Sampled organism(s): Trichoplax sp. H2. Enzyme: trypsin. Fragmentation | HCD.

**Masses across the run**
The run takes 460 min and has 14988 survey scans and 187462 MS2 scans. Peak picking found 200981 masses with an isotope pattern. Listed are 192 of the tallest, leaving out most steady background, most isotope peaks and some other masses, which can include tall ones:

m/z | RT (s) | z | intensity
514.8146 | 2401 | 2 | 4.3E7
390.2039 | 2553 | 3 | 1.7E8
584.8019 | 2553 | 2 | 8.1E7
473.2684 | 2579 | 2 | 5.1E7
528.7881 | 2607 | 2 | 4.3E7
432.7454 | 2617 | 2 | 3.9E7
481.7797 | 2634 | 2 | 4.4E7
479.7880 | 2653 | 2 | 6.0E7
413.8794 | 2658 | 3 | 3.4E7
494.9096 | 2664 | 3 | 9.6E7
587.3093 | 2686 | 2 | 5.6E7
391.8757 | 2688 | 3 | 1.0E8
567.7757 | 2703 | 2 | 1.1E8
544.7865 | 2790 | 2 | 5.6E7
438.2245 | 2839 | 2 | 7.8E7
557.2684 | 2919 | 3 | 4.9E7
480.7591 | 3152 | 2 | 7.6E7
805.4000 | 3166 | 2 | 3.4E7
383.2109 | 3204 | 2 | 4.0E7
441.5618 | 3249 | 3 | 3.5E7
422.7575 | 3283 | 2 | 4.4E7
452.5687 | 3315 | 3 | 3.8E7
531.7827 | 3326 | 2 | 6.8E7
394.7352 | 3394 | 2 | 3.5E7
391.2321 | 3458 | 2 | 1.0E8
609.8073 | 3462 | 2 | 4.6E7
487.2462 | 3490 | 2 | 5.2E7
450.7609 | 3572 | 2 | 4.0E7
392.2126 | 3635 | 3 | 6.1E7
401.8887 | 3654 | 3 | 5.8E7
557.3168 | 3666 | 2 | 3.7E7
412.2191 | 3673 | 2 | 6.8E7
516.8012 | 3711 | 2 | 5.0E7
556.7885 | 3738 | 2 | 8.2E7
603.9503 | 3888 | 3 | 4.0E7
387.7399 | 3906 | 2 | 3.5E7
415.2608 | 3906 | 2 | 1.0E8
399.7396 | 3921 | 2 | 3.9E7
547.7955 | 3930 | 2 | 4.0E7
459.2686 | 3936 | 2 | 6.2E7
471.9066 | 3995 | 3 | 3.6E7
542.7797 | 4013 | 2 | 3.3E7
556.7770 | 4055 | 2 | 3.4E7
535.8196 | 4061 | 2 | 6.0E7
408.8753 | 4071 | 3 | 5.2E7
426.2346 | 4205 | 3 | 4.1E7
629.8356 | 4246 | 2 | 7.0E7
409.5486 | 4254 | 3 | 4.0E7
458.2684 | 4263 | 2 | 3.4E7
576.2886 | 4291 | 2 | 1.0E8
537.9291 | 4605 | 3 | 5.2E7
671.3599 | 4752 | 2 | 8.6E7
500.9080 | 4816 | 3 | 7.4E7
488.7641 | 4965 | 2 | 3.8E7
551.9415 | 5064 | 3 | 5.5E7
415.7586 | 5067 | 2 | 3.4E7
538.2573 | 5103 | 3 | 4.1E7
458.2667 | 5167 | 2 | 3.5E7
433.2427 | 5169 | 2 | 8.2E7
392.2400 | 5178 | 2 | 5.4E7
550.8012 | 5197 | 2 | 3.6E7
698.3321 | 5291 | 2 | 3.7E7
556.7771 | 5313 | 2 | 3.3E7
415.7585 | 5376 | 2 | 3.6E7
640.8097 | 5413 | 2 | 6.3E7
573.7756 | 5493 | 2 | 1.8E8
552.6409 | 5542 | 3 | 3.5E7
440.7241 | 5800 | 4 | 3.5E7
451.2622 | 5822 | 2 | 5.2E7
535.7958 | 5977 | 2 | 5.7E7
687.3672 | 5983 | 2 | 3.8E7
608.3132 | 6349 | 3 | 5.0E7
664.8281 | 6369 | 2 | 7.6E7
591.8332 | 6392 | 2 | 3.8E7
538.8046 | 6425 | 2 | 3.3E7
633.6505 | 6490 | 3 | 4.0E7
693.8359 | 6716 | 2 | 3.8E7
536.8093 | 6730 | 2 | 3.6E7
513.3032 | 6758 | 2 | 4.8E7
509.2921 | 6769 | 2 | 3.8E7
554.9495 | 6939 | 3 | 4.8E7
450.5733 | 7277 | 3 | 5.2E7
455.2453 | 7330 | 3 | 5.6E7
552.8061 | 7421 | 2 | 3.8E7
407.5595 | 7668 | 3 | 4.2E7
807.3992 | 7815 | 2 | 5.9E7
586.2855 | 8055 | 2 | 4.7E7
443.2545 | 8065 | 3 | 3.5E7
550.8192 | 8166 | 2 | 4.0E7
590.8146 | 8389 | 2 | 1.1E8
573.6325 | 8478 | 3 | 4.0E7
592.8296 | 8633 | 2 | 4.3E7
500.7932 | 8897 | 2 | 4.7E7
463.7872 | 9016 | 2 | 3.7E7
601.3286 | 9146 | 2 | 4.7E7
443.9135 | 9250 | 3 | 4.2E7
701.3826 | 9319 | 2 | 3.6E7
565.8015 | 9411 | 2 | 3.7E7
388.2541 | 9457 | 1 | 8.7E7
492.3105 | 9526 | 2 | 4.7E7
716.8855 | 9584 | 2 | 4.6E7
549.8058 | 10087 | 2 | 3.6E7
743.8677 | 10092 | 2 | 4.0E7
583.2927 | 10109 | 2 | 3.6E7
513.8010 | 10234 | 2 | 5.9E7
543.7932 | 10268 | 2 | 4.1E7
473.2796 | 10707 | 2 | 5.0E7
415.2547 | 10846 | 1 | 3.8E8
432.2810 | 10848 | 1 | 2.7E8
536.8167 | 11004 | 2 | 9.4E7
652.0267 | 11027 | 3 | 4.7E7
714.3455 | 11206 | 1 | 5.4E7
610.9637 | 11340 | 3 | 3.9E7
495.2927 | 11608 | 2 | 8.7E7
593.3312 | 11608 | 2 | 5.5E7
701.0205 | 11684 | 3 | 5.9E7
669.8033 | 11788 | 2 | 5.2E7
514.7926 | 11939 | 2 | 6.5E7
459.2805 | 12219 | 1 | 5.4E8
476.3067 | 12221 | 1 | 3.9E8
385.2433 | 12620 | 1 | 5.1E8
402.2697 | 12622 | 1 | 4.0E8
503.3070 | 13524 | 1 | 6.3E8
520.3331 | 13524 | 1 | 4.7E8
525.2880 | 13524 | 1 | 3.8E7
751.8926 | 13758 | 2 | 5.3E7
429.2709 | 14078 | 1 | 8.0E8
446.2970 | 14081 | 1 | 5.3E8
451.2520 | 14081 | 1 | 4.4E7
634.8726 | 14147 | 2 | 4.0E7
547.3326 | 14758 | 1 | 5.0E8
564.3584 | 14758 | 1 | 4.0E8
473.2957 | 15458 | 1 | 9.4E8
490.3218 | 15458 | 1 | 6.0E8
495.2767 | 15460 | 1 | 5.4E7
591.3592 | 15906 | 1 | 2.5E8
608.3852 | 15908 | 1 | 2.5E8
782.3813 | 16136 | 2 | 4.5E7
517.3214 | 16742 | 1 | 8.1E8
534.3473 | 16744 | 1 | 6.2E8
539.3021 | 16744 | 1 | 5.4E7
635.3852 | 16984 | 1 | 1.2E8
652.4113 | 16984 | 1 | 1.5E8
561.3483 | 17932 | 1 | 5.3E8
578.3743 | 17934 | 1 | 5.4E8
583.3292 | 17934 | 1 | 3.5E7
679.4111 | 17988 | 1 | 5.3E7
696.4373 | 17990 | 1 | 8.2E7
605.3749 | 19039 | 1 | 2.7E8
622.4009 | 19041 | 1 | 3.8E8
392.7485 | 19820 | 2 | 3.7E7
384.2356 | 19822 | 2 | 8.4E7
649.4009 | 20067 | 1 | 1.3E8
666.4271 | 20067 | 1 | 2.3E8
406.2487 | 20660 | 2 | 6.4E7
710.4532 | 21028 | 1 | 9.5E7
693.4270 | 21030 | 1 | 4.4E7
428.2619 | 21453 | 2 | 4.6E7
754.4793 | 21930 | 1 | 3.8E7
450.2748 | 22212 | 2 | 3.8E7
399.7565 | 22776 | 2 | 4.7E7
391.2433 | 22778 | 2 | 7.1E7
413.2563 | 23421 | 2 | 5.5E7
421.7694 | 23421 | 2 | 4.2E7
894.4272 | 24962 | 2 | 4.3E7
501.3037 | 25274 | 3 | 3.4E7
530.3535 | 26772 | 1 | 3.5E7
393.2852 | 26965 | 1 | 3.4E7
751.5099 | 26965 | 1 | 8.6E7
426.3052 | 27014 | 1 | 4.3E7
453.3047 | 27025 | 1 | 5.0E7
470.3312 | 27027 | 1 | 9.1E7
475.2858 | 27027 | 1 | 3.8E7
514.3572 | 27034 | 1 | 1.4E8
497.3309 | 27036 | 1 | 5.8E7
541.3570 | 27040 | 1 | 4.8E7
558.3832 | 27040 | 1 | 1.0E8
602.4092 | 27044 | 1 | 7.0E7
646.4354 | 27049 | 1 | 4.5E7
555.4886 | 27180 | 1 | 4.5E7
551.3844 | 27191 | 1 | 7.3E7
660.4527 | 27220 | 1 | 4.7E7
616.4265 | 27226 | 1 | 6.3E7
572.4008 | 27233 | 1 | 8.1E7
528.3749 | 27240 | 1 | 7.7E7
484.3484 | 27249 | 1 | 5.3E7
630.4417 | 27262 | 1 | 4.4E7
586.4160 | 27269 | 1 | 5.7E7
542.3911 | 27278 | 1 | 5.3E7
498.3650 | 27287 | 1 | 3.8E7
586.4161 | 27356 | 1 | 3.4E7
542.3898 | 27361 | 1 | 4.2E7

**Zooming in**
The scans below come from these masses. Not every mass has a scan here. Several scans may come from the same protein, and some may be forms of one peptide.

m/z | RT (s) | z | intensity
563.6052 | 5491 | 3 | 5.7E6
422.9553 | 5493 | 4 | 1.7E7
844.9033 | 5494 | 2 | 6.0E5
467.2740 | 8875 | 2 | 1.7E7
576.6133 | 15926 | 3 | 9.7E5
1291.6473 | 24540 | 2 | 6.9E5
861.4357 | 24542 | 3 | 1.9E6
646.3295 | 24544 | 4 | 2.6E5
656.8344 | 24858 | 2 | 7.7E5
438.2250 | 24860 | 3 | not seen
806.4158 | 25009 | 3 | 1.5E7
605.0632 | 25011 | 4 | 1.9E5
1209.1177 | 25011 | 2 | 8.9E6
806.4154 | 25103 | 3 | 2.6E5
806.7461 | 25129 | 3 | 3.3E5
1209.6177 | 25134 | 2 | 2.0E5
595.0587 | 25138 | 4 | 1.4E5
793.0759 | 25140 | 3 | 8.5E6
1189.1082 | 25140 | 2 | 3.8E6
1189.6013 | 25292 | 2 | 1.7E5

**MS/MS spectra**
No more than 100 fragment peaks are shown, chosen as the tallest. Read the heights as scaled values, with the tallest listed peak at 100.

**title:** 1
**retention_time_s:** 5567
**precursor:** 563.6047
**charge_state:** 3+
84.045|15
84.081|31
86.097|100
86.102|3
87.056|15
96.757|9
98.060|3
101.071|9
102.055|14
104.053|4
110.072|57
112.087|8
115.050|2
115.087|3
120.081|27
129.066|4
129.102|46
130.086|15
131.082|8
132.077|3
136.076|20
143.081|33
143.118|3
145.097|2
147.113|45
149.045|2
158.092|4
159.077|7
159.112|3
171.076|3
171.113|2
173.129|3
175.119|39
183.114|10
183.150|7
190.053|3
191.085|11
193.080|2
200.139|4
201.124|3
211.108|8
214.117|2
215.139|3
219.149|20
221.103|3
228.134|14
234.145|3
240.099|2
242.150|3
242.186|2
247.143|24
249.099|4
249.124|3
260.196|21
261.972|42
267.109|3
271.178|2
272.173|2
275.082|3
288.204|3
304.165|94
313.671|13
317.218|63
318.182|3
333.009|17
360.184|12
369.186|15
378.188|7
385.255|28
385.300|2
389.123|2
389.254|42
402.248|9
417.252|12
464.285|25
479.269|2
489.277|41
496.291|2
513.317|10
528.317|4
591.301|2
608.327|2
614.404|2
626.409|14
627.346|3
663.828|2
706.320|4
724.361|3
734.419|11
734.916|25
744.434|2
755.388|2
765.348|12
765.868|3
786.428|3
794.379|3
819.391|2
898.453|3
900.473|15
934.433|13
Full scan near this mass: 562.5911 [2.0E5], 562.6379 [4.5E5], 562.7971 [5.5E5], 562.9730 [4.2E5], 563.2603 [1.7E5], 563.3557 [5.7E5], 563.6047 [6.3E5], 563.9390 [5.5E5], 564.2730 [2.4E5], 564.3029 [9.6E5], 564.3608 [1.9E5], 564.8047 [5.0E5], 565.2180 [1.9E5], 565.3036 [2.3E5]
Call: TGFDREIDEHSLNR 98%
From: Phosphotransferase (TRIADDRAFT_50939, B3S8Y6, Trichoplax adhaerens)
Fragment annotation: 84.045 is immonium E-H2O; 86.097 is immonium L/I; 87.056 is immonium N; 102.055 is immonium E; 110.072 is immonium H; 112.087 is immonium R-NH3; 120.081 is immonium F; 131.082 is a2; 158.092 is y1-NH3; 159.077 is b2; 175.119 is y1; 313.671 is y5^2+; 369.186 is y6-H2O^2+; 378.188 is y6^2+; 402.248 is y3; 489.277 is y4; 608.327 is y5-H2O; 706.320 is b6; 755.388 is y6; 765.868 is y12^2+; 794.379 is y13^2+; 819.391 is b7; 934.433 is b8
Looks chimeric with: LNNC[Carbamidomethyl]IQPIR [z=2] - 228.134 is b2; 288.204 is y2; 385.255 is y3; 513.317 is y4; 786.428 is y6; 900.473 is y7

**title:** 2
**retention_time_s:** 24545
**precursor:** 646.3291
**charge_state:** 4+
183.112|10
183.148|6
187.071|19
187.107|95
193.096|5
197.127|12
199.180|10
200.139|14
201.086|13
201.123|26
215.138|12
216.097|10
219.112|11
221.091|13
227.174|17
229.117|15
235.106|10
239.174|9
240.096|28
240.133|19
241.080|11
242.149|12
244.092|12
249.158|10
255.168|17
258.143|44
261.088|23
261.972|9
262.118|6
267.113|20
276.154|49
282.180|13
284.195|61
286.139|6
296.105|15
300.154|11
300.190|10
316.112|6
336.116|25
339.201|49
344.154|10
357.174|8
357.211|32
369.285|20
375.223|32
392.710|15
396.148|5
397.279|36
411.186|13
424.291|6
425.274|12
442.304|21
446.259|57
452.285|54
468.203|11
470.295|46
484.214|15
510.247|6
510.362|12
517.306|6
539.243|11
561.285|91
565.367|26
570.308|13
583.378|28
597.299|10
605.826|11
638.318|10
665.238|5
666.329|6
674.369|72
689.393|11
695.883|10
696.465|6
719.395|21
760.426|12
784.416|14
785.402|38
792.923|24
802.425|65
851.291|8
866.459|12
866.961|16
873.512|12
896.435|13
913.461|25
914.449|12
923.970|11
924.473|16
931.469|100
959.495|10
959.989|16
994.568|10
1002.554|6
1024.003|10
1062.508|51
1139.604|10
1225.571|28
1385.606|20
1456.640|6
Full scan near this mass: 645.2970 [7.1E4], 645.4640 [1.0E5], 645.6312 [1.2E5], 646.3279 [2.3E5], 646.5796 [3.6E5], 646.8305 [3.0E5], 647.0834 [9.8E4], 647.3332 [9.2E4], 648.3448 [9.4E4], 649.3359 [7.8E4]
Call: SVIGLIIGTGTNAC[Carbamidomethyl]YMEQLDAVEK 99%
From: Phosphotransferase (TRIADDRAFT_50939, B3S8Y6, Trichoplax adhaerens)
Fragment annotation: 187.071 is DA internal; 187.107 is b2; 199.180 is LI-CO internal; 201.123 is LD-CO internal; 216.097 is TN internal; 227.174 is LI internal; 229.117 is LD internal; 242.149 is QL internal; 258.143 is y2-H2O; 261.088 is ME internal; 276.154 is y2; 282.180 is b3-H2O; 284.195 is IGL internal; 286.139 is DAV internal; 300.154 is LDA internal; 300.190 is b3; 339.201 is b4-H2O; 344.154 is GTNA internal; 357.174 is QLD internal; 357.211 is b4; 375.223 is y3; 392.710 is y7-H2O^2+; 397.279 is IGLI internal; 446.259 is y4; 452.285 is b5-H2O; 470.295 is b5; 561.285 is y5; 565.367 is b6-H2O; 583.378 is b6; 674.369 is y6; 696.465 is b7; 784.416 is y7-H2O; 785.402 is y7-NH3; 802.425 is y7; 913.461 is y8-H2O; 914.449 is y8-NH3; 931.469 is y8; 1062.508 is y9; 1225.571 is y10; 1385.606 is y11; 1456.640 is y12

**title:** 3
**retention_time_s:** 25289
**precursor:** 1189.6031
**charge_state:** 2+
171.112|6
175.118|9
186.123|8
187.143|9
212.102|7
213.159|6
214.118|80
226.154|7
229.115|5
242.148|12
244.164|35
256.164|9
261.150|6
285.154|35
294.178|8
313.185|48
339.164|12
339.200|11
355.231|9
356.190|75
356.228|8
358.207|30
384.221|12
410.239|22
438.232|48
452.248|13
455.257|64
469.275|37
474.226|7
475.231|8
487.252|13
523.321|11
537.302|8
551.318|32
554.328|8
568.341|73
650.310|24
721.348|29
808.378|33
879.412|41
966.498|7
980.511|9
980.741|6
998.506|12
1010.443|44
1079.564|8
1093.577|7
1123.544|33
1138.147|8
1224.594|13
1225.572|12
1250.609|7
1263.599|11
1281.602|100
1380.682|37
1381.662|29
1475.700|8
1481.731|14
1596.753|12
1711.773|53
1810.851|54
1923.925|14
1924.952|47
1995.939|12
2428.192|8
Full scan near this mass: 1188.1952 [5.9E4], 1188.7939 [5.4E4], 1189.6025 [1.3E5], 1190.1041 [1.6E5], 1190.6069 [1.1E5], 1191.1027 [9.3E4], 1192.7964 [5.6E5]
Call: VNVAAIVN[Deamidated]DTVGTLMASAYENPK 99%
From: Phosphotransferase (TRIADDRAFT_50939, B3S8Y6, Trichoplax adhaerens)
Fragment annotation: 171.112 is VA internal; 186.123 is a2; 212.102 is NP internal; 213.159 is IV internal; 214.118 is b2; 226.154 is y2-H2O; 242.148 is VAA internal; 244.164 is y2; 256.164 is AAI internal; 285.154 is NVA internal; 313.185 is b3; 355.231 is VAAI internal; 356.190 is NVAA internal; 356.228 is a4; 358.207 is y3; 384.221 is b4; 438.232 is b5-NH3; 455.257 is b5; 487.252 is y4; 551.318 is b6-NH3; 568.341 is b6; 650.310 is y5; 721.348 is y6; 808.378 is y7; 879.412 is y8; 980.511 is b10-H2O; 998.506 is b10; 1010.443 is y9; 1079.564 is b11-H2O; 1123.544 is y10; 1224.594 is y11; 1263.599 is y12-H2O; 1281.602 is y12; 1380.682 is y13; 1481.731 is y14; 1596.753 is y15; 1711.773 is y16; 1810.851 is y17; 1923.925 is y18

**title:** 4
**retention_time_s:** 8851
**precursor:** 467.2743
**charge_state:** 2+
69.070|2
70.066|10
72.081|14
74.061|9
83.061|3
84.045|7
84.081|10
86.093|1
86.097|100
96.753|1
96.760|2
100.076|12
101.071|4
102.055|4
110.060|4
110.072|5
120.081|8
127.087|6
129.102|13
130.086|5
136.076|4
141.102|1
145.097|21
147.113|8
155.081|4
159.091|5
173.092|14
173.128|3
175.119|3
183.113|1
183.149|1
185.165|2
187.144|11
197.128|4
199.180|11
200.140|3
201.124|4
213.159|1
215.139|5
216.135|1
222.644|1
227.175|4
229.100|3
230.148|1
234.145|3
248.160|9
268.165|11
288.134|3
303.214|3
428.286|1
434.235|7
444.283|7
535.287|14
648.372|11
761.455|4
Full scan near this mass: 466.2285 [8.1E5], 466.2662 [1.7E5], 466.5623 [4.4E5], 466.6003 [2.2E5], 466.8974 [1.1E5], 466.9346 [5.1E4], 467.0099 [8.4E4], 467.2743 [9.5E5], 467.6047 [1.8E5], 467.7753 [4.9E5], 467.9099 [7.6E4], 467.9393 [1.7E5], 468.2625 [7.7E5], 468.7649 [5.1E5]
Call: ATLITWTK 99%
From: Phosphotransferase (TRIADDRAFT_50939, B3S8Y6, Trichoplax adhaerens)
Fragment annotation: 74.061 is immonium T; 84.081 is immonium K-NH3; 86.097 is immonium L/I; 129.102 is y1-H2O; 130.086 is y1-NH3; 145.097 is a2; 147.113 is y1; 155.081 is b2-H2O; 159.091 is immonium W; 173.092 is b2; 187.144 is TL-CO internal; 197.128 is TL-H2O internal; 199.180 is LI-CO internal; 215.139 is TL internal; 227.175 is LI internal; 230.148 is y2-H2O; 248.160 is y2; 268.165 is b3-H2O; 288.134 is TW internal; 434.235 is y3; 535.287 is y4; 648.372 is y5; 761.455 is y6

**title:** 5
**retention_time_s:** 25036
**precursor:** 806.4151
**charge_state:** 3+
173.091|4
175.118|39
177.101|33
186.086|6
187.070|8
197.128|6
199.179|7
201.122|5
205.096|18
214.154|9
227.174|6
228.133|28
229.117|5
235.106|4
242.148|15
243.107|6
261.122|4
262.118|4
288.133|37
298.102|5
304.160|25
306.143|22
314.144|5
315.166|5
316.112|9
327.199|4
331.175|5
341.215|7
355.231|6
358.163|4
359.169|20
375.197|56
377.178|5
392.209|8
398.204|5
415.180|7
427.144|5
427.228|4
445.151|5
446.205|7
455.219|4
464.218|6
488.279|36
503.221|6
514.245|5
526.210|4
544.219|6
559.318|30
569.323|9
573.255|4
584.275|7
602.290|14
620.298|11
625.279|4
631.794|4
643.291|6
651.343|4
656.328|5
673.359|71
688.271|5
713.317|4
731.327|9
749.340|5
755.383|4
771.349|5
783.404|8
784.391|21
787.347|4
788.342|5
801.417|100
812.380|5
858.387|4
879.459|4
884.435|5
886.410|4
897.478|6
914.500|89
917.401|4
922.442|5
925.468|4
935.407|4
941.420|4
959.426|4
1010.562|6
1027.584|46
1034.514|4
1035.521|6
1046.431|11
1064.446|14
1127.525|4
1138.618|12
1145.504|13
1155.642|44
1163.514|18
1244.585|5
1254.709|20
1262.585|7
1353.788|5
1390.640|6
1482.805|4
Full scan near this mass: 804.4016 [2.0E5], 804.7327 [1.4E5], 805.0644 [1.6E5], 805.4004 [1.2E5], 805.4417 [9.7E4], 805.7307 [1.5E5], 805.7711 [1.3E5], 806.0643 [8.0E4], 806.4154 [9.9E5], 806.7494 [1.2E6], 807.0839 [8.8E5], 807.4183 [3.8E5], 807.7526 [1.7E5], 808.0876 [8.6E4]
Call: GFTASGVEGEEVVQLLQNALAER 99%
From: Phosphotransferase (TRIADDRAFT_50939, B3S8Y6, Trichoplax adhaerens)
Fragment annotation: 173.091 is TA internal; 175.118 is y1; 177.101 is a2; 186.086 is NA internal; 187.070 is EG internal; 199.179 is LL-CO internal; 201.122 is VE-CO internal; 205.096 is b2; 214.154 is QL-CO internal; 227.174 is LL internal; 228.133 is VQ internal; 229.117 is VE internal; 242.148 is QL internal; 243.107 is QN internal; 288.133 is b3-H2O; 298.102 is EGE-H2O internal; 304.160 is y2; 306.143 is b3; 314.144 is QNA internal; 315.166 is ASGV internal; 316.112 is EGE internal; 327.199 is VVQ internal; 341.215 is VQL internal; 355.231 is QLL internal; 359.169 is b4-H2O; 375.197 is y3; 377.178 is b4; 392.209 is y7-H2O^2+; 415.180 is VEGE internal; 427.228 is LQNA internal; 445.151 is EGEE internal; 446.205 is b5-H2O; 488.279 is y4; 503.221 is b6-H2O; 559.318 is y5; 569.323 is y10-H2O^2+; 602.290 is b7-H2O; 620.298 is b7; 656.328 is y6-NH3; 673.359 is y6; 731.327 is b8-H2O; 749.340 is b8; 783.404 is y7-H2O; 784.391 is y7-NH3; 801.417 is y7; 897.478 is y8-NH3; 914.500 is y8; 917.401 is b10-H2O; 935.407 is b10; 1010.562 is y9-NH3; 1027.584 is y9; 1046.431 is b11-H2O; 1064.446 is b11; 1138.618 is y10-NH3; 1145.504 is b12-H2O; 1155.642 is y10; 1163.514 is b12; 1254.709 is y11; 1262.585 is b13; 1353.788 is y12; 1390.640 is b14

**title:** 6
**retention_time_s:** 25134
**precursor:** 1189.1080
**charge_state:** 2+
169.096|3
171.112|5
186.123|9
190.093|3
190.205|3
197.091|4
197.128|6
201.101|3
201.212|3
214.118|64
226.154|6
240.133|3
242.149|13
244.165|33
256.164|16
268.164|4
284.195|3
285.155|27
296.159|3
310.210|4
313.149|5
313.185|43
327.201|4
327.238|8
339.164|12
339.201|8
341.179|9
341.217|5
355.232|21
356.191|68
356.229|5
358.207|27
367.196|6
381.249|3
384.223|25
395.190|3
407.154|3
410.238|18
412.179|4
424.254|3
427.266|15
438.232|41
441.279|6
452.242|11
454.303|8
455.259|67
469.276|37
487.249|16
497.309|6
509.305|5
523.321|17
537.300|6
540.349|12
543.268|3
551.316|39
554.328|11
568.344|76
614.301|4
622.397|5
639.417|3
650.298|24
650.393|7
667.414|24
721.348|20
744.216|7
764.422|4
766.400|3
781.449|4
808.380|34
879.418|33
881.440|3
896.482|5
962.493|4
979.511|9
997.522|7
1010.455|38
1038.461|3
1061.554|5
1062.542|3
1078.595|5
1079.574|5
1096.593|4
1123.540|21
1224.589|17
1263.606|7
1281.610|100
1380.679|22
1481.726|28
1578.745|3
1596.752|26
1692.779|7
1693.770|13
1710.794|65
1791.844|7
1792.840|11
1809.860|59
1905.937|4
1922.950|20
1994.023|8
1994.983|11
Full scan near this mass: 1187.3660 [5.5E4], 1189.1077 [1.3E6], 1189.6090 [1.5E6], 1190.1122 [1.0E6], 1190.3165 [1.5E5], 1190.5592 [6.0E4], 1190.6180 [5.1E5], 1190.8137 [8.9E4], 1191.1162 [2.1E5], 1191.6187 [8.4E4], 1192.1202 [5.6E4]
Compared with scan 3, this peptide measures about 0.99 Da lighter. Shared peaks include that scan's y8, y9, y10, y11, y12, y13, y14 and y15. Shifted by that mass: scan 3's b10 to 997.522, y16 to 1710.794, y17 to 1809.860, y18 to 1922.950.
Call: VNVAAIVNDTVGTLMASAYENPK 98%
From: Phosphotransferase (TRIADDRAFT_50939, B3S8Y6, Trichoplax adhaerens)
Fragment annotation: 171.112 is VA internal; 186.123 is a2; 197.091 is b2-NH3; 214.118 is b2; 226.154 is y2-H2O; 242.149 is VAA internal; 244.165 is y2; 256.164 is AAI internal; 284.195 is AIV internal; 285.155 is NVA internal; 296.159 is b3-NH3; 313.185 is b3; 327.201 is IVN internal; 341.179 is y3-NH3; 355.232 is VAAI internal; 356.191 is NVAA internal; 356.229 is a4; 358.207 is y3; 367.196 is b4-NH3; 384.223 is b4; 407.154 is YEN internal; 427.266 is a5; 438.232 is b5-NH3; 455.259 is b5; 487.249 is y4; 540.349 is a6; 551.316 is b6-NH3; 568.344 is b6; 639.417 is a7; 667.414 is b7; 721.348 is y6; 764.422 is b8-NH3; 781.449 is b8; 808.380 is y7; 879.418 is y8; 896.482 is b9; 979.511 is b10-H2O; 997.522 is b10; 1010.455 is y9; 1078.595 is b11-H2O; 1079.574 is b11-NH3; 1096.593 is b11; 1123.540 is y10; 1224.589 is y11; 1263.606 is y12-H2O; 1281.610 is y12; 1380.679 is y13; 1481.726 is y14; 1578.745 is y15-H2O; 1596.752 is y15; 1692.779 is y16-H2O; 1693.770 is y16-NH3; 1710.794 is y16; 1791.844 is y17-H2O; 1792.840 is y17-NH3; 1809.860 is y17; 1922.950 is y18

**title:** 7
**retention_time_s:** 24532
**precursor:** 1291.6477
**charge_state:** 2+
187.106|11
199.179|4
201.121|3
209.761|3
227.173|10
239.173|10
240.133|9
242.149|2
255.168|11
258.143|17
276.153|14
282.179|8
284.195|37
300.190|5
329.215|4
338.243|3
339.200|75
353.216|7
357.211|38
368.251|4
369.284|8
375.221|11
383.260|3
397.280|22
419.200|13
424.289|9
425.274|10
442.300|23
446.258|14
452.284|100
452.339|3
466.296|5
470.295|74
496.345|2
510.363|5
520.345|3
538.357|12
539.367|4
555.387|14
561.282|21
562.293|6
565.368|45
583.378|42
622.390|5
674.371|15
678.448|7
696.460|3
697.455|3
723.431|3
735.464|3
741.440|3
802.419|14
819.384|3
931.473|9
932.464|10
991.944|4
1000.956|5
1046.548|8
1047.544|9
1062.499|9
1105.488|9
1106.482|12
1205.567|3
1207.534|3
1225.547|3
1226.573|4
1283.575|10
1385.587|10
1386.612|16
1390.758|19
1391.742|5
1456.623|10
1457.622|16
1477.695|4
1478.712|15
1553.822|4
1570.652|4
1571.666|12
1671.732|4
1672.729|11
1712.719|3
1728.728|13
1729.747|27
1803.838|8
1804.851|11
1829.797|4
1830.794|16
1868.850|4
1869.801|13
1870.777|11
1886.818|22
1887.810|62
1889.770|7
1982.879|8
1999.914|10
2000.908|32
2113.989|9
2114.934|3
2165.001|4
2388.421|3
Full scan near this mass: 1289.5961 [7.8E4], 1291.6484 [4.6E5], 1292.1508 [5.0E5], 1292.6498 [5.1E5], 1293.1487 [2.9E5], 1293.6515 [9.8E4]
The same neutral mass as scan 2, at another charge and at about the same time. The peaks in common include scan 2's y5, y6, y7, y8, y9, y10, y11 and y12.
Call: SVIGLIIGTGTNAC[Carbamidomethyl]YMEQLDAVEK 99%
From: Phosphotransferase (TRIADDRAFT_50939, B3S8Y6, Trichoplax adhaerens)
Fragment annotation: 187.106 is b2; 199.179 is LI-CO internal; 227.173 is LI internal; 242.149 is QL internal; 258.143 is y2-H2O; 276.153 is y2; 282.179 is b3-H2O; 284.195 is IGL internal; 300.190 is b3; 329.215 is a4; 339.200 is b4-H2O; 357.211 is b4; 375.221 is y3; 383.260 is VIGL internal; 397.280 is IGLI internal; 442.300 is a5; 446.258 is y4; 452.284 is b5-H2O; 470.295 is b5; 555.387 is a6; 561.282 is y5; 565.368 is b6-H2O; 583.378 is b6; 674.371 is y6; 678.448 is b7-H2O; 696.460 is b7; 735.464 is b8-H2O; 802.419 is y7; 931.473 is y8; 991.944 is y18-NH3^2+; 1062.499 is y9; 1225.547 is y10; 1385.587 is y11; 1456.623 is y12; 1457.622 is y12 isotope; 1570.652 is y13; 1671.732 is y14; 1728.728 is y15; 1829.797 is y16; 1869.801 is y17-NH3; 1886.818 is y17; 1982.879 is y18-NH3; 1999.914 is y18

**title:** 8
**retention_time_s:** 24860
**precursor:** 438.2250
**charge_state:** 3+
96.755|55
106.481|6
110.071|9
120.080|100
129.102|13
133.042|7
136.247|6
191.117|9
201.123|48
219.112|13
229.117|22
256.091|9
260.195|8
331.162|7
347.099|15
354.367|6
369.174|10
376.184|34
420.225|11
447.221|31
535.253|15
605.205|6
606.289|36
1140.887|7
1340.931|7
Call: DLFAFIADC[Carbamidomethyl]IK 99%
From: Phosphotransferase (TRIADDRAFT_50939, B3S8Y6, Trichoplax adhaerens)
Fragment annotation: 120.080 is immonium F; 129.102 is y1-H2O; 133.042 is immonium C(cam); 191.117 is FA-CO internal; 201.123 is a2; 219.112 is FA internal; 229.117 is b2; 260.195 is y2; 347.099 is ADC[Carbamidomethyl] internal; 376.184 is b3; 420.225 is y3; 447.221 is b4; 535.253 is y4; 606.289 is y5

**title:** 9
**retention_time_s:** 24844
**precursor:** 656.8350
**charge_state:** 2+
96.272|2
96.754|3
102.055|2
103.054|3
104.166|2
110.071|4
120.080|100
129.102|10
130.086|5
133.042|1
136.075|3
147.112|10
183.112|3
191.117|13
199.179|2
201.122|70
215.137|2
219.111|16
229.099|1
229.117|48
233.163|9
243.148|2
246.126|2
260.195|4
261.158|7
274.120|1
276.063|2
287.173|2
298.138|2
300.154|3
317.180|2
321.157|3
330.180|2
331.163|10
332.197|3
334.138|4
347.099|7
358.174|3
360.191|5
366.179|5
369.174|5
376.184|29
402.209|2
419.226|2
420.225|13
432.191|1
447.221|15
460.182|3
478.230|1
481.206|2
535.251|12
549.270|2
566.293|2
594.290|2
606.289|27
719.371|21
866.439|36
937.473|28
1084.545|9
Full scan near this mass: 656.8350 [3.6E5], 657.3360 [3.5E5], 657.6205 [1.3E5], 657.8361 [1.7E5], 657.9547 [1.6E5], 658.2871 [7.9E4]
The same neutral mass as scan 8, in a different charge state and at about the same time. The peaks in common include scan 8's b2, b3, b4, y2, y3, y4 and y5.
Call: DLFAFIADC[Carbamidomethyl]IK 99%
From: Phosphotransferase (TRIADDRAFT_50939, B3S8Y6, Trichoplax adhaerens)
Fragment annotation: 120.080 is immonium F; 129.102 is y1-H2O; 130.086 is y1-NH3; 133.042 is immonium C(cam); 147.112 is y1; 191.117 is FA-CO internal; 201.122 is a2; 219.111 is FA internal; 229.117 is b2; 233.163 is LF-CO internal; 246.126 is C[Carbamidomethyl]I-CO internal; 260.195 is y2; 261.158 is LF internal; 274.120 is C[Carbamidomethyl]I internal; 276.063 is DC[Carbamidomethyl] internal; 300.154 is IAD internal; 332.197 is LFA internal; 347.099 is ADC[Carbamidomethyl] internal; 358.174 is b3-H2O; 360.191 is y6^2+; 366.179 is FAF internal; 376.184 is b3; 419.226 is a4; 420.225 is y3; 447.221 is b4; 460.182 is IADC[Carbamidomethyl] internal; 535.251 is y4; 566.293 is a5; 594.290 is b5; 606.289 is y5; 719.371 is y6; 866.439 is y7; 937.473 is y8; 1084.545 is y9

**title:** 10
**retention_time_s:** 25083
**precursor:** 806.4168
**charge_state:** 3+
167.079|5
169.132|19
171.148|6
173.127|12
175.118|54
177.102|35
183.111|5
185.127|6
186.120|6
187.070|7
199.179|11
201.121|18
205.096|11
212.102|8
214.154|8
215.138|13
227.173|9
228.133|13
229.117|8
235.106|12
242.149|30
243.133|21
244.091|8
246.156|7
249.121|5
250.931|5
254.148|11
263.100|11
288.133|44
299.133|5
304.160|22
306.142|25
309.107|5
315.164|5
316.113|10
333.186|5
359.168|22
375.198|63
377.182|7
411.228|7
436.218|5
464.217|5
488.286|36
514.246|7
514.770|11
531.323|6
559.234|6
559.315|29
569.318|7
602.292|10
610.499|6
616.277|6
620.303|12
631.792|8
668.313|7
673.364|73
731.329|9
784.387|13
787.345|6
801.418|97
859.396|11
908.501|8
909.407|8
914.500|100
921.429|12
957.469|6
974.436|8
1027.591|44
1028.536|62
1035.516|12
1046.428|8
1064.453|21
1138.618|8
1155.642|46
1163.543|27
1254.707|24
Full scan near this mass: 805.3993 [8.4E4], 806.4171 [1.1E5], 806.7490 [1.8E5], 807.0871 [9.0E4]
The same precursor as scan 5. Shared peaks include scan 5's y4, y5, y6, y7, y8, y9, y10 and y11.
Call: GFTASGVEGEEVVQLLQNALAER 99%
From: Phosphotransferase (TRIADDRAFT_50939, B3S8Y6, Trichoplax adhaerens)
Fragment annotation: 175.118 is y1; 177.102 is a2; 185.127 is AL internal; 187.070 is EG internal; 199.179 is LL-CO internal; 201.121 is VE-CO internal; 205.096 is b2; 214.154 is QL-CO internal; 227.173 is LL internal; 228.133 is VQ internal; 229.117 is VE internal; 242.149 is QL internal; 249.121 is FT internal; 288.133 is b3-H2O; 304.160 is y2; 306.142 is b3; 315.164 is ASGV internal; 316.113 is EGE internal; 359.168 is b4-H2O; 375.198 is y3; 377.182 is b4; 436.218 is a5; 464.217 is b5; 488.286 is y4; 559.315 is y5; 569.318 is y10-H2O^2+; 602.292 is b7-H2O; 620.303 is b7; 673.364 is y6; 731.329 is b8-H2O; 784.387 is y7-NH3; 801.418 is y7; 914.500 is y8; 1027.591 is y9; 1046.428 is b11-H2O; 1064.453 is b11; 1138.618 is y10-NH3; 1155.642 is y10; 1163.543 is b12; 1254.707 is y11

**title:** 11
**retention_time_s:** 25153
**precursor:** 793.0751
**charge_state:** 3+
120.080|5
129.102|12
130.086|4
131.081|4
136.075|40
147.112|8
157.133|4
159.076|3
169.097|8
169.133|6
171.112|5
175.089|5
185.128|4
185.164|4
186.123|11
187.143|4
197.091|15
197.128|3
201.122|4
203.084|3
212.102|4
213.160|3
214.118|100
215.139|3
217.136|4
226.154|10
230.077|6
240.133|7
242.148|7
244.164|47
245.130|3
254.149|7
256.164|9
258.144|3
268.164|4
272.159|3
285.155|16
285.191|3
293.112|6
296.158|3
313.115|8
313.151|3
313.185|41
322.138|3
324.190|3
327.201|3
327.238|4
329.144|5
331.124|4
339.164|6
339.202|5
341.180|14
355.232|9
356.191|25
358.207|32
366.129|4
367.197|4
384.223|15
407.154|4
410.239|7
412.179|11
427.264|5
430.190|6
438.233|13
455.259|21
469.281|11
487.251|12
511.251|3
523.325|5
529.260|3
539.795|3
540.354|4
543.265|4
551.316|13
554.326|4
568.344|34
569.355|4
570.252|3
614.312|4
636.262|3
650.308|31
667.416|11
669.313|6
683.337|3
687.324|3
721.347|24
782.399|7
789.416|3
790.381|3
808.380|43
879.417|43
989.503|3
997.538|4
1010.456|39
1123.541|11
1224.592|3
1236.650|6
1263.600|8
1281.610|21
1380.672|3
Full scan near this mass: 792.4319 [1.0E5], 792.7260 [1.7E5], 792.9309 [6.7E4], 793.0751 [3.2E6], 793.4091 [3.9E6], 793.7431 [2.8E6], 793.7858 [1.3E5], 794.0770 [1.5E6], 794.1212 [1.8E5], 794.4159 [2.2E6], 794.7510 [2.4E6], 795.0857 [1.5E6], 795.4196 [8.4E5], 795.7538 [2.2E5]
Same neutral mass as scan 6, in a different charge state and at about the same time. The peaks in common include that scan's y6, y7, y8, y9, y10, y11, y12 and y13.
Call: VNVAAIVNDTVGTLMASAYENPK 99%
From: Phosphotransferase (TRIADDRAFT_50939, B3S8Y6, Trichoplax adhaerens)
Fragment annotation: 129.102 is y1-H2O; 130.086 is y1-NH3; 131.081 is GT-CO internal; 136.075 is immonium Y; 147.112 is y1; 157.133 is AI-CO internal; 159.076 is GT internal; 171.112 is VA internal; 175.089 is MA-CO internal; 185.128 is AI internal; 185.164 is IV-CO internal; 186.123 is a2; 187.143 is TL-CO internal; 197.091 is b2-NH3; 197.128 is TL-H2O internal; 201.122 is TV internal; 203.084 is MA internal; 212.102 is NP internal; 213.160 is IV internal; 214.118 is b2; 215.139 is TL internal; 217.136 is LM-CO internal; 226.154 is y2-H2O; 230.077 is ND internal; 240.133 is TVG-H2O internal; 242.148 is VAA internal; 244.164 is y2; 245.130 is LM internal; 254.149 is GTL-H2O internal; 256.164 is AAI internal; 258.144 is TVG internal; 272.159 is GTL internal; 285.155 is NVA internal; 285.191 is a3; 293.112 is YE internal; 296.158 is b3-NH3; 313.115 is NDT-H2O internal; 313.185 is b3; 322.138 is SAY internal; 327.201 is IVN internal; 329.144 is VND internal; 331.124 is NDT internal; 341.180 is y3-NH3; 355.232 is VAAI internal; 356.191 is NVAA internal; 358.207 is y3; 367.197 is b4-NH3; 384.223 is b4; 407.154 is YEN internal; 427.264 is a5; 430.190 is VNDT internal; 438.233 is b5-NH3; 455.259 is b5; 487.251 is y4; 551.316 is b6-NH3; 568.344 is b6; 650.308 is y5; 667.416 is b7; 721.347 is y6; 808.380 is y7; 879.417 is y8; 1010.456 is y9; 1123.541 is y10; 1224.592 is y11; 1236.650 is b13-H2O; 1263.600 is y12-H2O; 1281.610 is y12; 1380.672 is y13

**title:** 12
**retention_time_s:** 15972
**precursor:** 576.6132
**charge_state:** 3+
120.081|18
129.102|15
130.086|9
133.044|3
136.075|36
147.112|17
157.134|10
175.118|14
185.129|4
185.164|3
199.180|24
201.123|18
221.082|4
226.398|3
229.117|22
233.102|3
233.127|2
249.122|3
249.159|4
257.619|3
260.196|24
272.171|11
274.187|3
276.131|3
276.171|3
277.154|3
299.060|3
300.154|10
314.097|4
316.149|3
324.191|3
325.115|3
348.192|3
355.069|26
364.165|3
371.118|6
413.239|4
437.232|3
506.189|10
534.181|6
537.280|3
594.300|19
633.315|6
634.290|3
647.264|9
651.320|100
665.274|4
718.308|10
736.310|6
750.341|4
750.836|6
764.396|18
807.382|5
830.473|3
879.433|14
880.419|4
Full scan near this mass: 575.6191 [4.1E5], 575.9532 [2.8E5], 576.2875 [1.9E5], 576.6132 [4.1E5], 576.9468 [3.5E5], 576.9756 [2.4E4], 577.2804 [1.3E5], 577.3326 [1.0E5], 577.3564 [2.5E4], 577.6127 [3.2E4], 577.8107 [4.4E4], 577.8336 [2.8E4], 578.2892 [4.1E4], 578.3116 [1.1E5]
Call: ESGDYLALDIGGTNFR 99%
From: Phosphotransferase (TRIADDRAFT_50939, B3S8Y6, Trichoplax adhaerens)
Fragment annotation: 120.081 is immonium F; 136.075 is immonium Y; 157.134 is LA-CO internal; 175.118 is y1; 185.129 is LA internal; 201.123 is LD-CO internal; 229.117 is LD internal; 249.159 is YL-CO internal; 277.154 is YL internal; 300.154 is ALD internal; 348.192 is YLA internal; 371.118 is b4-H2O; 413.239 is LALD internal; 534.181 is b5-H2O; 537.280 is y4; 594.300 is y5; 633.315 is y6-H2O; 634.290 is y6-NH3; 647.264 is b6-H2O; 651.320 is y6; 665.274 is b6; 718.308 is b7-H2O; 736.310 is b7; 764.396 is y7; 879.433 is y8

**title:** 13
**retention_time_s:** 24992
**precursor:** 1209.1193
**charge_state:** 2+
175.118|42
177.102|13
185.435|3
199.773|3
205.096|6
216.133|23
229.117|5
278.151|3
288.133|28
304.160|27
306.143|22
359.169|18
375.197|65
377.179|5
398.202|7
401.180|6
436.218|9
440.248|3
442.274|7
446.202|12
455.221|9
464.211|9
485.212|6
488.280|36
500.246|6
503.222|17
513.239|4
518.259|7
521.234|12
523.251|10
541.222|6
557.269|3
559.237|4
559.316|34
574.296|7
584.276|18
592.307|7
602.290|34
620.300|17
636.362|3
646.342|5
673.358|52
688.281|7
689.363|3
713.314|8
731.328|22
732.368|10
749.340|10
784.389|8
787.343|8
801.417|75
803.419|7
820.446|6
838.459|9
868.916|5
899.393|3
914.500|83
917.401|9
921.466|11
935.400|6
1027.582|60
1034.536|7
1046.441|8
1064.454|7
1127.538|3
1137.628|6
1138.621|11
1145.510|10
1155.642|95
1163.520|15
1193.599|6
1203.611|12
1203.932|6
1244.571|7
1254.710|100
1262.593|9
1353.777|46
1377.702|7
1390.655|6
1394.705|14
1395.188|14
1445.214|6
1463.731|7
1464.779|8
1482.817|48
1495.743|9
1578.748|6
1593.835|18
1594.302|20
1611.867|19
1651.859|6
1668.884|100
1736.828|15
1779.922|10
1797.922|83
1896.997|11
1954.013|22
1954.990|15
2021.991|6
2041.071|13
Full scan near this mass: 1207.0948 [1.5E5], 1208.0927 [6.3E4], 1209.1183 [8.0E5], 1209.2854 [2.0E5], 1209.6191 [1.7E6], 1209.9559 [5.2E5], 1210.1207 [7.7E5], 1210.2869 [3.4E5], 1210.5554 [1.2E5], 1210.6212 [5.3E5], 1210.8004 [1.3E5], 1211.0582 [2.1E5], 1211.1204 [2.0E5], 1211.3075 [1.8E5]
The same neutral mass as scan 5, in a different charge state. The peaks in common include scan 5's y5, y6, y7, y8, y9, y10, y11 and y12.
Call: GFTASGVEGEEVVQLLQNALAER 99%
From: Phosphotransferase (TRIADDRAFT_50939, B3S8Y6, Trichoplax adhaerens)
Fragment annotation: 175.118 is y1; 177.102 is a2; 205.096 is b2; 229.117 is VE internal; 278.151 is a3; 288.133 is b3-H2O; 304.160 is y2; 306.143 is b3; 359.169 is b4-H2O; 375.197 is y3; 377.179 is b4; 436.218 is a5; 446.202 is b5-H2O; 464.211 is b5; 488.280 is y4; 503.222 is b6-H2O; 521.234 is b6; 559.316 is y5; 592.307 is a7; 602.290 is b7-H2O; 620.300 is b7; 673.358 is y6; 731.328 is b8-H2O; 749.340 is b8; 784.389 is y7-NH3; 801.417 is y7; 914.500 is y8; 917.401 is b10-H2O; 935.400 is b10; 1027.582 is y9; 1046.441 is b11-H2O; 1064.454 is b11; 1137.628 is y10-H2O; 1138.621 is y10-NH3; 1145.510 is b12-H2O; 1155.642 is y10; 1163.520 is b12; 1244.571 is b13-H2O; 1254.710 is y11; 1262.593 is b13; 1353.777 is y12; 1482.817 is y13; 1611.867 is y14; 1651.859 is y15-NH3; 1668.884 is y15; 1779.922 is y16-H2O; 1797.922 is y16; 1896.997 is y17; 1954.013 is y18

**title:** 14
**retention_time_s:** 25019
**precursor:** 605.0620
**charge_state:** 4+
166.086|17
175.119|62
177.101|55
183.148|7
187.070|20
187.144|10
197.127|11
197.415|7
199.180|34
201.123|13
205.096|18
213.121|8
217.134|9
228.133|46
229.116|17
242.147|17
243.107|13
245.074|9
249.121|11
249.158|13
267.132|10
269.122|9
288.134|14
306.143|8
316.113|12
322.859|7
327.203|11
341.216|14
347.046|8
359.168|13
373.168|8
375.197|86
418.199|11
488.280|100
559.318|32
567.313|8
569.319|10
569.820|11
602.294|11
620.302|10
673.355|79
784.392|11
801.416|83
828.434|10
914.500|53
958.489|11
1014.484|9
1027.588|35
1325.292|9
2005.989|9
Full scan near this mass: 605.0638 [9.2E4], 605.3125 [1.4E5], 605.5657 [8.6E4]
The same neutral mass as scan 5, at another charge and at about the same time. Shared peaks include scan 5's y1, y3, y4, y5, y6, y7, y8 and y9.
Call: GFTASGVEGEEVVQLLQNALAER 99%
From: Phosphotransferase (TRIADDRAFT_50939, B3S8Y6, Trichoplax adhaerens)
Fragment annotation: 175.119 is y1; 177.101 is a2; 187.070 is EG internal; 201.123 is VE-CO internal; 205.096 is b2; 228.133 is VQ internal; 229.116 is VE internal; 242.147 is QL internal; 243.107 is QN internal; 249.121 is FT internal; 288.134 is b3-H2O; 306.143 is b3; 316.113 is EGE internal; 327.203 is VVQ internal; 341.216 is VQL internal; 359.168 is b4-H2O; 373.168 is SGVE internal; 375.197 is y3; 488.280 is y4; 559.318 is y5; 569.319 is y10-H2O^2+; 569.820 is y10-NH3^2+; 602.294 is b7-H2O; 620.302 is b7; 673.355 is y6; 784.392 is y7-NH3; 801.416 is y7; 914.500 is y8; 1027.588 is y9

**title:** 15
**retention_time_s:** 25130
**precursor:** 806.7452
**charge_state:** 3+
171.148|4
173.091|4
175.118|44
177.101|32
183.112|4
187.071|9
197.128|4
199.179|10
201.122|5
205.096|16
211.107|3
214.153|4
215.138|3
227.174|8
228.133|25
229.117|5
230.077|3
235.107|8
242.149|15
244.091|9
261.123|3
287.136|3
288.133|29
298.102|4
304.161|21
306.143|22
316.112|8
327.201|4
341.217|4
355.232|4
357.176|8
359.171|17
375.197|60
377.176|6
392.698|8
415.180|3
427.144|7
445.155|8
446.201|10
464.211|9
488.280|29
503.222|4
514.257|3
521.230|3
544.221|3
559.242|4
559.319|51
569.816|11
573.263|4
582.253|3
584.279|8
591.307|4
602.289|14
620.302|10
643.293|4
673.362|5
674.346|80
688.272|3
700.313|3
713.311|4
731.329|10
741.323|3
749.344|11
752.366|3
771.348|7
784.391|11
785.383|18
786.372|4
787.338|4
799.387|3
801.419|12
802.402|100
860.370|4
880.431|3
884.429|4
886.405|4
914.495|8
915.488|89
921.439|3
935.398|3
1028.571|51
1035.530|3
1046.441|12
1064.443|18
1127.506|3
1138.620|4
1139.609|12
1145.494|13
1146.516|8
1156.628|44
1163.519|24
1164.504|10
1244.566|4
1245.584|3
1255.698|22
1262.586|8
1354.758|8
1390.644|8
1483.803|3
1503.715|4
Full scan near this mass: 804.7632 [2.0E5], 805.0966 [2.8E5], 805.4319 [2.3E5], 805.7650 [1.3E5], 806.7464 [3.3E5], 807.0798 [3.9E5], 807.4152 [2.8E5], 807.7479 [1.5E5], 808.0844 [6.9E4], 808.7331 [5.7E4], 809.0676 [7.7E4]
Relative to scan 10, this peptide measures about 0.99 Da heavier. Recurring here: that scan's b7, b11, b12, y1, y2, y3, y4 and y5. Shifted by that mass: that scan's y6 to 674.346, y7 to 802.402, y8 to 915.488, y9 to 1028.571, y10 to 1156.628.
Call: GFTASGVEGEEVVQLLQN[Deamidated]ALAER 98%
From: Phosphotransferase (TRIADDRAFT_50939, B3S8Y6, Trichoplax adhaerens)
Fragment annotation: 173.091 is TA internal; 175.118 is y1; 177.101 is a2; 187.071 is EG internal; 199.179 is LL-CO internal; 201.122 is VE-CO internal; 205.096 is b2; 211.107 is VE-H2O internal; 214.153 is QL-CO internal; 227.174 is LL internal; 228.133 is VQ internal; 229.117 is VE internal; 242.149 is QL internal; 244.091 is QN[Deamidated] internal; 287.136 is y2-NH3; 288.133 is b3-H2O; 298.102 is EGE-H2O internal; 304.161 is y2; 306.143 is b3; 316.112 is EGE internal; 327.201 is VVQ internal; 341.217 is VQL internal; 355.232 is QLL internal; 357.176 is LQN[Deamidated] internal; 359.171 is b4-H2O; 375.197 is y3; 377.176 is b4; 392.698 is y7-H2O^2+; 415.180 is VEGE internal; 445.155 is EGEE internal; 446.201 is b5-H2O; 464.211 is b5; 488.280 is y4; 503.222 is b6-H2O; 521.230 is b6; 559.319 is y5; 569.816 is y10-H2O^2+; 602.289 is b7-H2O; 620.302 is b7; 674.346 is y6; 731.329 is b8-H2O; 749.344 is b8; 784.391 is y7-H2O; 785.383 is y7-NH3; 802.402 is y7; 915.488 is y8; 935.398 is b10; 1028.571 is y9; 1046.441 is b11-H2O; 1064.443 is b11; 1138.620 is y10-H2O; 1139.609 is y10-NH3; 1156.628 is y10; 1163.519 is b12; 1244.566 is b13-H2O; 1255.698 is y11; 1262.586 is b13; 1354.758 is y12; 1390.644 is b14; 1483.803 is y13; 1503.715 is b15

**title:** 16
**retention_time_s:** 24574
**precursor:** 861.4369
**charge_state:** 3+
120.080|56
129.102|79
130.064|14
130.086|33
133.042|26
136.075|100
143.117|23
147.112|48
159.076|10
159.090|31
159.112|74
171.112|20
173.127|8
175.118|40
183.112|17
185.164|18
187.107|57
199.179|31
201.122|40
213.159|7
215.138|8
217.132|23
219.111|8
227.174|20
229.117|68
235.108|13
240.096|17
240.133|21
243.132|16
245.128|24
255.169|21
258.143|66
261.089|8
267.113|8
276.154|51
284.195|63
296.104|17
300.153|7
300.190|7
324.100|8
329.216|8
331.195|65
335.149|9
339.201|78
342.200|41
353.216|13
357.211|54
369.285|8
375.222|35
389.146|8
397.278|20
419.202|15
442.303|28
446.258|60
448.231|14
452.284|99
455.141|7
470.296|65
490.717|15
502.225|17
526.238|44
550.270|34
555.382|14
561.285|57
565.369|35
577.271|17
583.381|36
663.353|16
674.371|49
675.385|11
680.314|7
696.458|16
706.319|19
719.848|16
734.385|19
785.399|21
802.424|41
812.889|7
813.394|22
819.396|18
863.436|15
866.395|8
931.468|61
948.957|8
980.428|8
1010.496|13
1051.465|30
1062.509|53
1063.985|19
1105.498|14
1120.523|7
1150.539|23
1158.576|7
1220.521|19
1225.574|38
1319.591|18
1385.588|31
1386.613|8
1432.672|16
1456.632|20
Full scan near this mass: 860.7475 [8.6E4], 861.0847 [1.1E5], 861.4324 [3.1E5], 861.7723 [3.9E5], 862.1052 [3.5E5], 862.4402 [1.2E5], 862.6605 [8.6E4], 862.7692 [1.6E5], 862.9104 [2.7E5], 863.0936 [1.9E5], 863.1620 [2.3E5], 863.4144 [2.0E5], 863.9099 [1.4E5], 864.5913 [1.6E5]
Same neutral mass as scan 2, in a different charge state and at about the same time. Shared peaks include scan 2's y5, y6, y7, y8, y9, y10, y11 and y12.
Call: SVIGLIIGTGTNAC[Carbamidomethyl]YMEQLDAVEK 99%
From: Phosphotransferase (TRIADDRAFT_50939, B3S8Y6, Trichoplax adhaerens)
Fragment annotation: 129.102 is y1-H2O; 130.086 is y1-NH3; 133.042 is immonium C(cam); 136.075 is immonium Y; 143.117 is IG-CO internal; 147.112 is y1; 159.076 is GT internal; 159.112 is a2; 171.112 is IG internal; 185.164 is VI-CO internal; 187.107 is b2; 199.179 is LI-CO internal; 201.122 is LD-CO internal; 213.159 is VI internal; 227.174 is LI internal; 229.117 is LD internal; 258.143 is y2-H2O; 261.089 is ME internal; 276.154 is y2; 284.195 is IGL internal; 296.104 is C[Carbamidomethyl]Y-CO internal; 300.153 is LDA internal; 300.190 is b3; 324.100 is C[Carbamidomethyl]Y internal; 329.216 is a4; 339.201 is b4-H2O; 357.211 is b4; 375.222 is y3; 389.146 is MEQ internal; 397.278 is IGLI internal; 442.303 is a5; 446.258 is y4; 452.284 is b5-H2O; 455.141 is C[Carbamidomethyl]YM internal; 470.296 is b5; 555.382 is a6; 561.285 is y5; 565.369 is b6-H2O; 583.381 is b6; 674.371 is y6; 696.458 is b7; 785.399 is y7-NH3; 802.424 is y7; 931.468 is y8; 1062.509 is y9; 1225.574 is y10; 1385.588 is y11; 1456.632 is y12

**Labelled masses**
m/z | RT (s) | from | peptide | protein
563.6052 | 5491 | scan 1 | TGFDREIDEHSLNR | Phosphotransferase (B3S8Y6)
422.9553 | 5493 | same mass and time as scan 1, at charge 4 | TGFDREIDEHSLNR | Phosphotransferase (B3S8Y6)
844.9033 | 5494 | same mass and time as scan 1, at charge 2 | TGFDREIDEHSLNR | Phosphotransferase (B3S8Y6)
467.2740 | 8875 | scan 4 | ATLITWTK | Phosphotransferase (B3S8Y6)
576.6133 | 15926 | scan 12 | ESGDYLALDIGGTNFR | Phosphotransferase (B3S8Y6)
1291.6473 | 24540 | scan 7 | SVIGLIIGTGTNAC[Carbamidomethyl]YMEQLDAVEK | Phosphotransferase (B3S8Y6)
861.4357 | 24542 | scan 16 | SVIGLIIGTGTNAC[Carbamidomethyl]YMEQLDAVEK | Phosphotransferase (B3S8Y6)
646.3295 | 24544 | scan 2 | SVIGLIIGTGTNAC[Carbamidomethyl]YMEQLDAVEK | Phosphotransferase (B3S8Y6)
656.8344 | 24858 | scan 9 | DLFAFIADC[Carbamidomethyl]IK | Phosphotransferase (B3S8Y6)
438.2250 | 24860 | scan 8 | DLFAFIADC[Carbamidomethyl]IK | Phosphotransferase (B3S8Y6)
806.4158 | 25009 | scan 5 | GFTASGVEGEEVVQLLQNALAER | Phosphotransferase (B3S8Y6)
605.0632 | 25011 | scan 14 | GFTASGVEGEEVVQLLQNALAER | Phosphotransferase (B3S8Y6)
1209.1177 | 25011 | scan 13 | GFTASGVEGEEVVQLLQNALAER | Phosphotransferase (B3S8Y6)
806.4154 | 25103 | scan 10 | GFTASGVEGEEVVQLLQNALAER | Phosphotransferase (B3S8Y6)
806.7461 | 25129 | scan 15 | GFTASGVEGEEVVQLLQN[Deamidated]ALAER | Phosphotransferase (B3S8Y6)
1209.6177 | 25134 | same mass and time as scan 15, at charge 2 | GFTASGVEGEEVVQLLQN[Deamidated]ALAER | Phosphotransferase (B3S8Y6)
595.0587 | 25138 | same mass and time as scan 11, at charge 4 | VNVAAIVNDTVGTLMASAYENPK | Phosphotransferase (B3S8Y6)
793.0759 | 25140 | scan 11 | VNVAAIVNDTVGTLMASAYENPK | Phosphotransferase (B3S8Y6)
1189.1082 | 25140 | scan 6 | VNVAAIVNDTVGTLMASAYENPK | Phosphotransferase (B3S8Y6)
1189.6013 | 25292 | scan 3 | VNVAAIVN[Deamidated]DTVGTLMASAYENPK | Phosphotransferase (B3S8Y6)

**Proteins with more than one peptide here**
- Scans 1, 2, 3, 4, 5, 6, 7, 8, 9, 10, 11, 12, 13, 14, 15 and 16: 7 peptides of Phosphotransferase (TRIADDRAFT_50939, B3S8Y6, Trichoplax adhaerens). These scans cover residues 28-43, 74-84, 115-145, 151-197 and 228-241 of its 410 residues.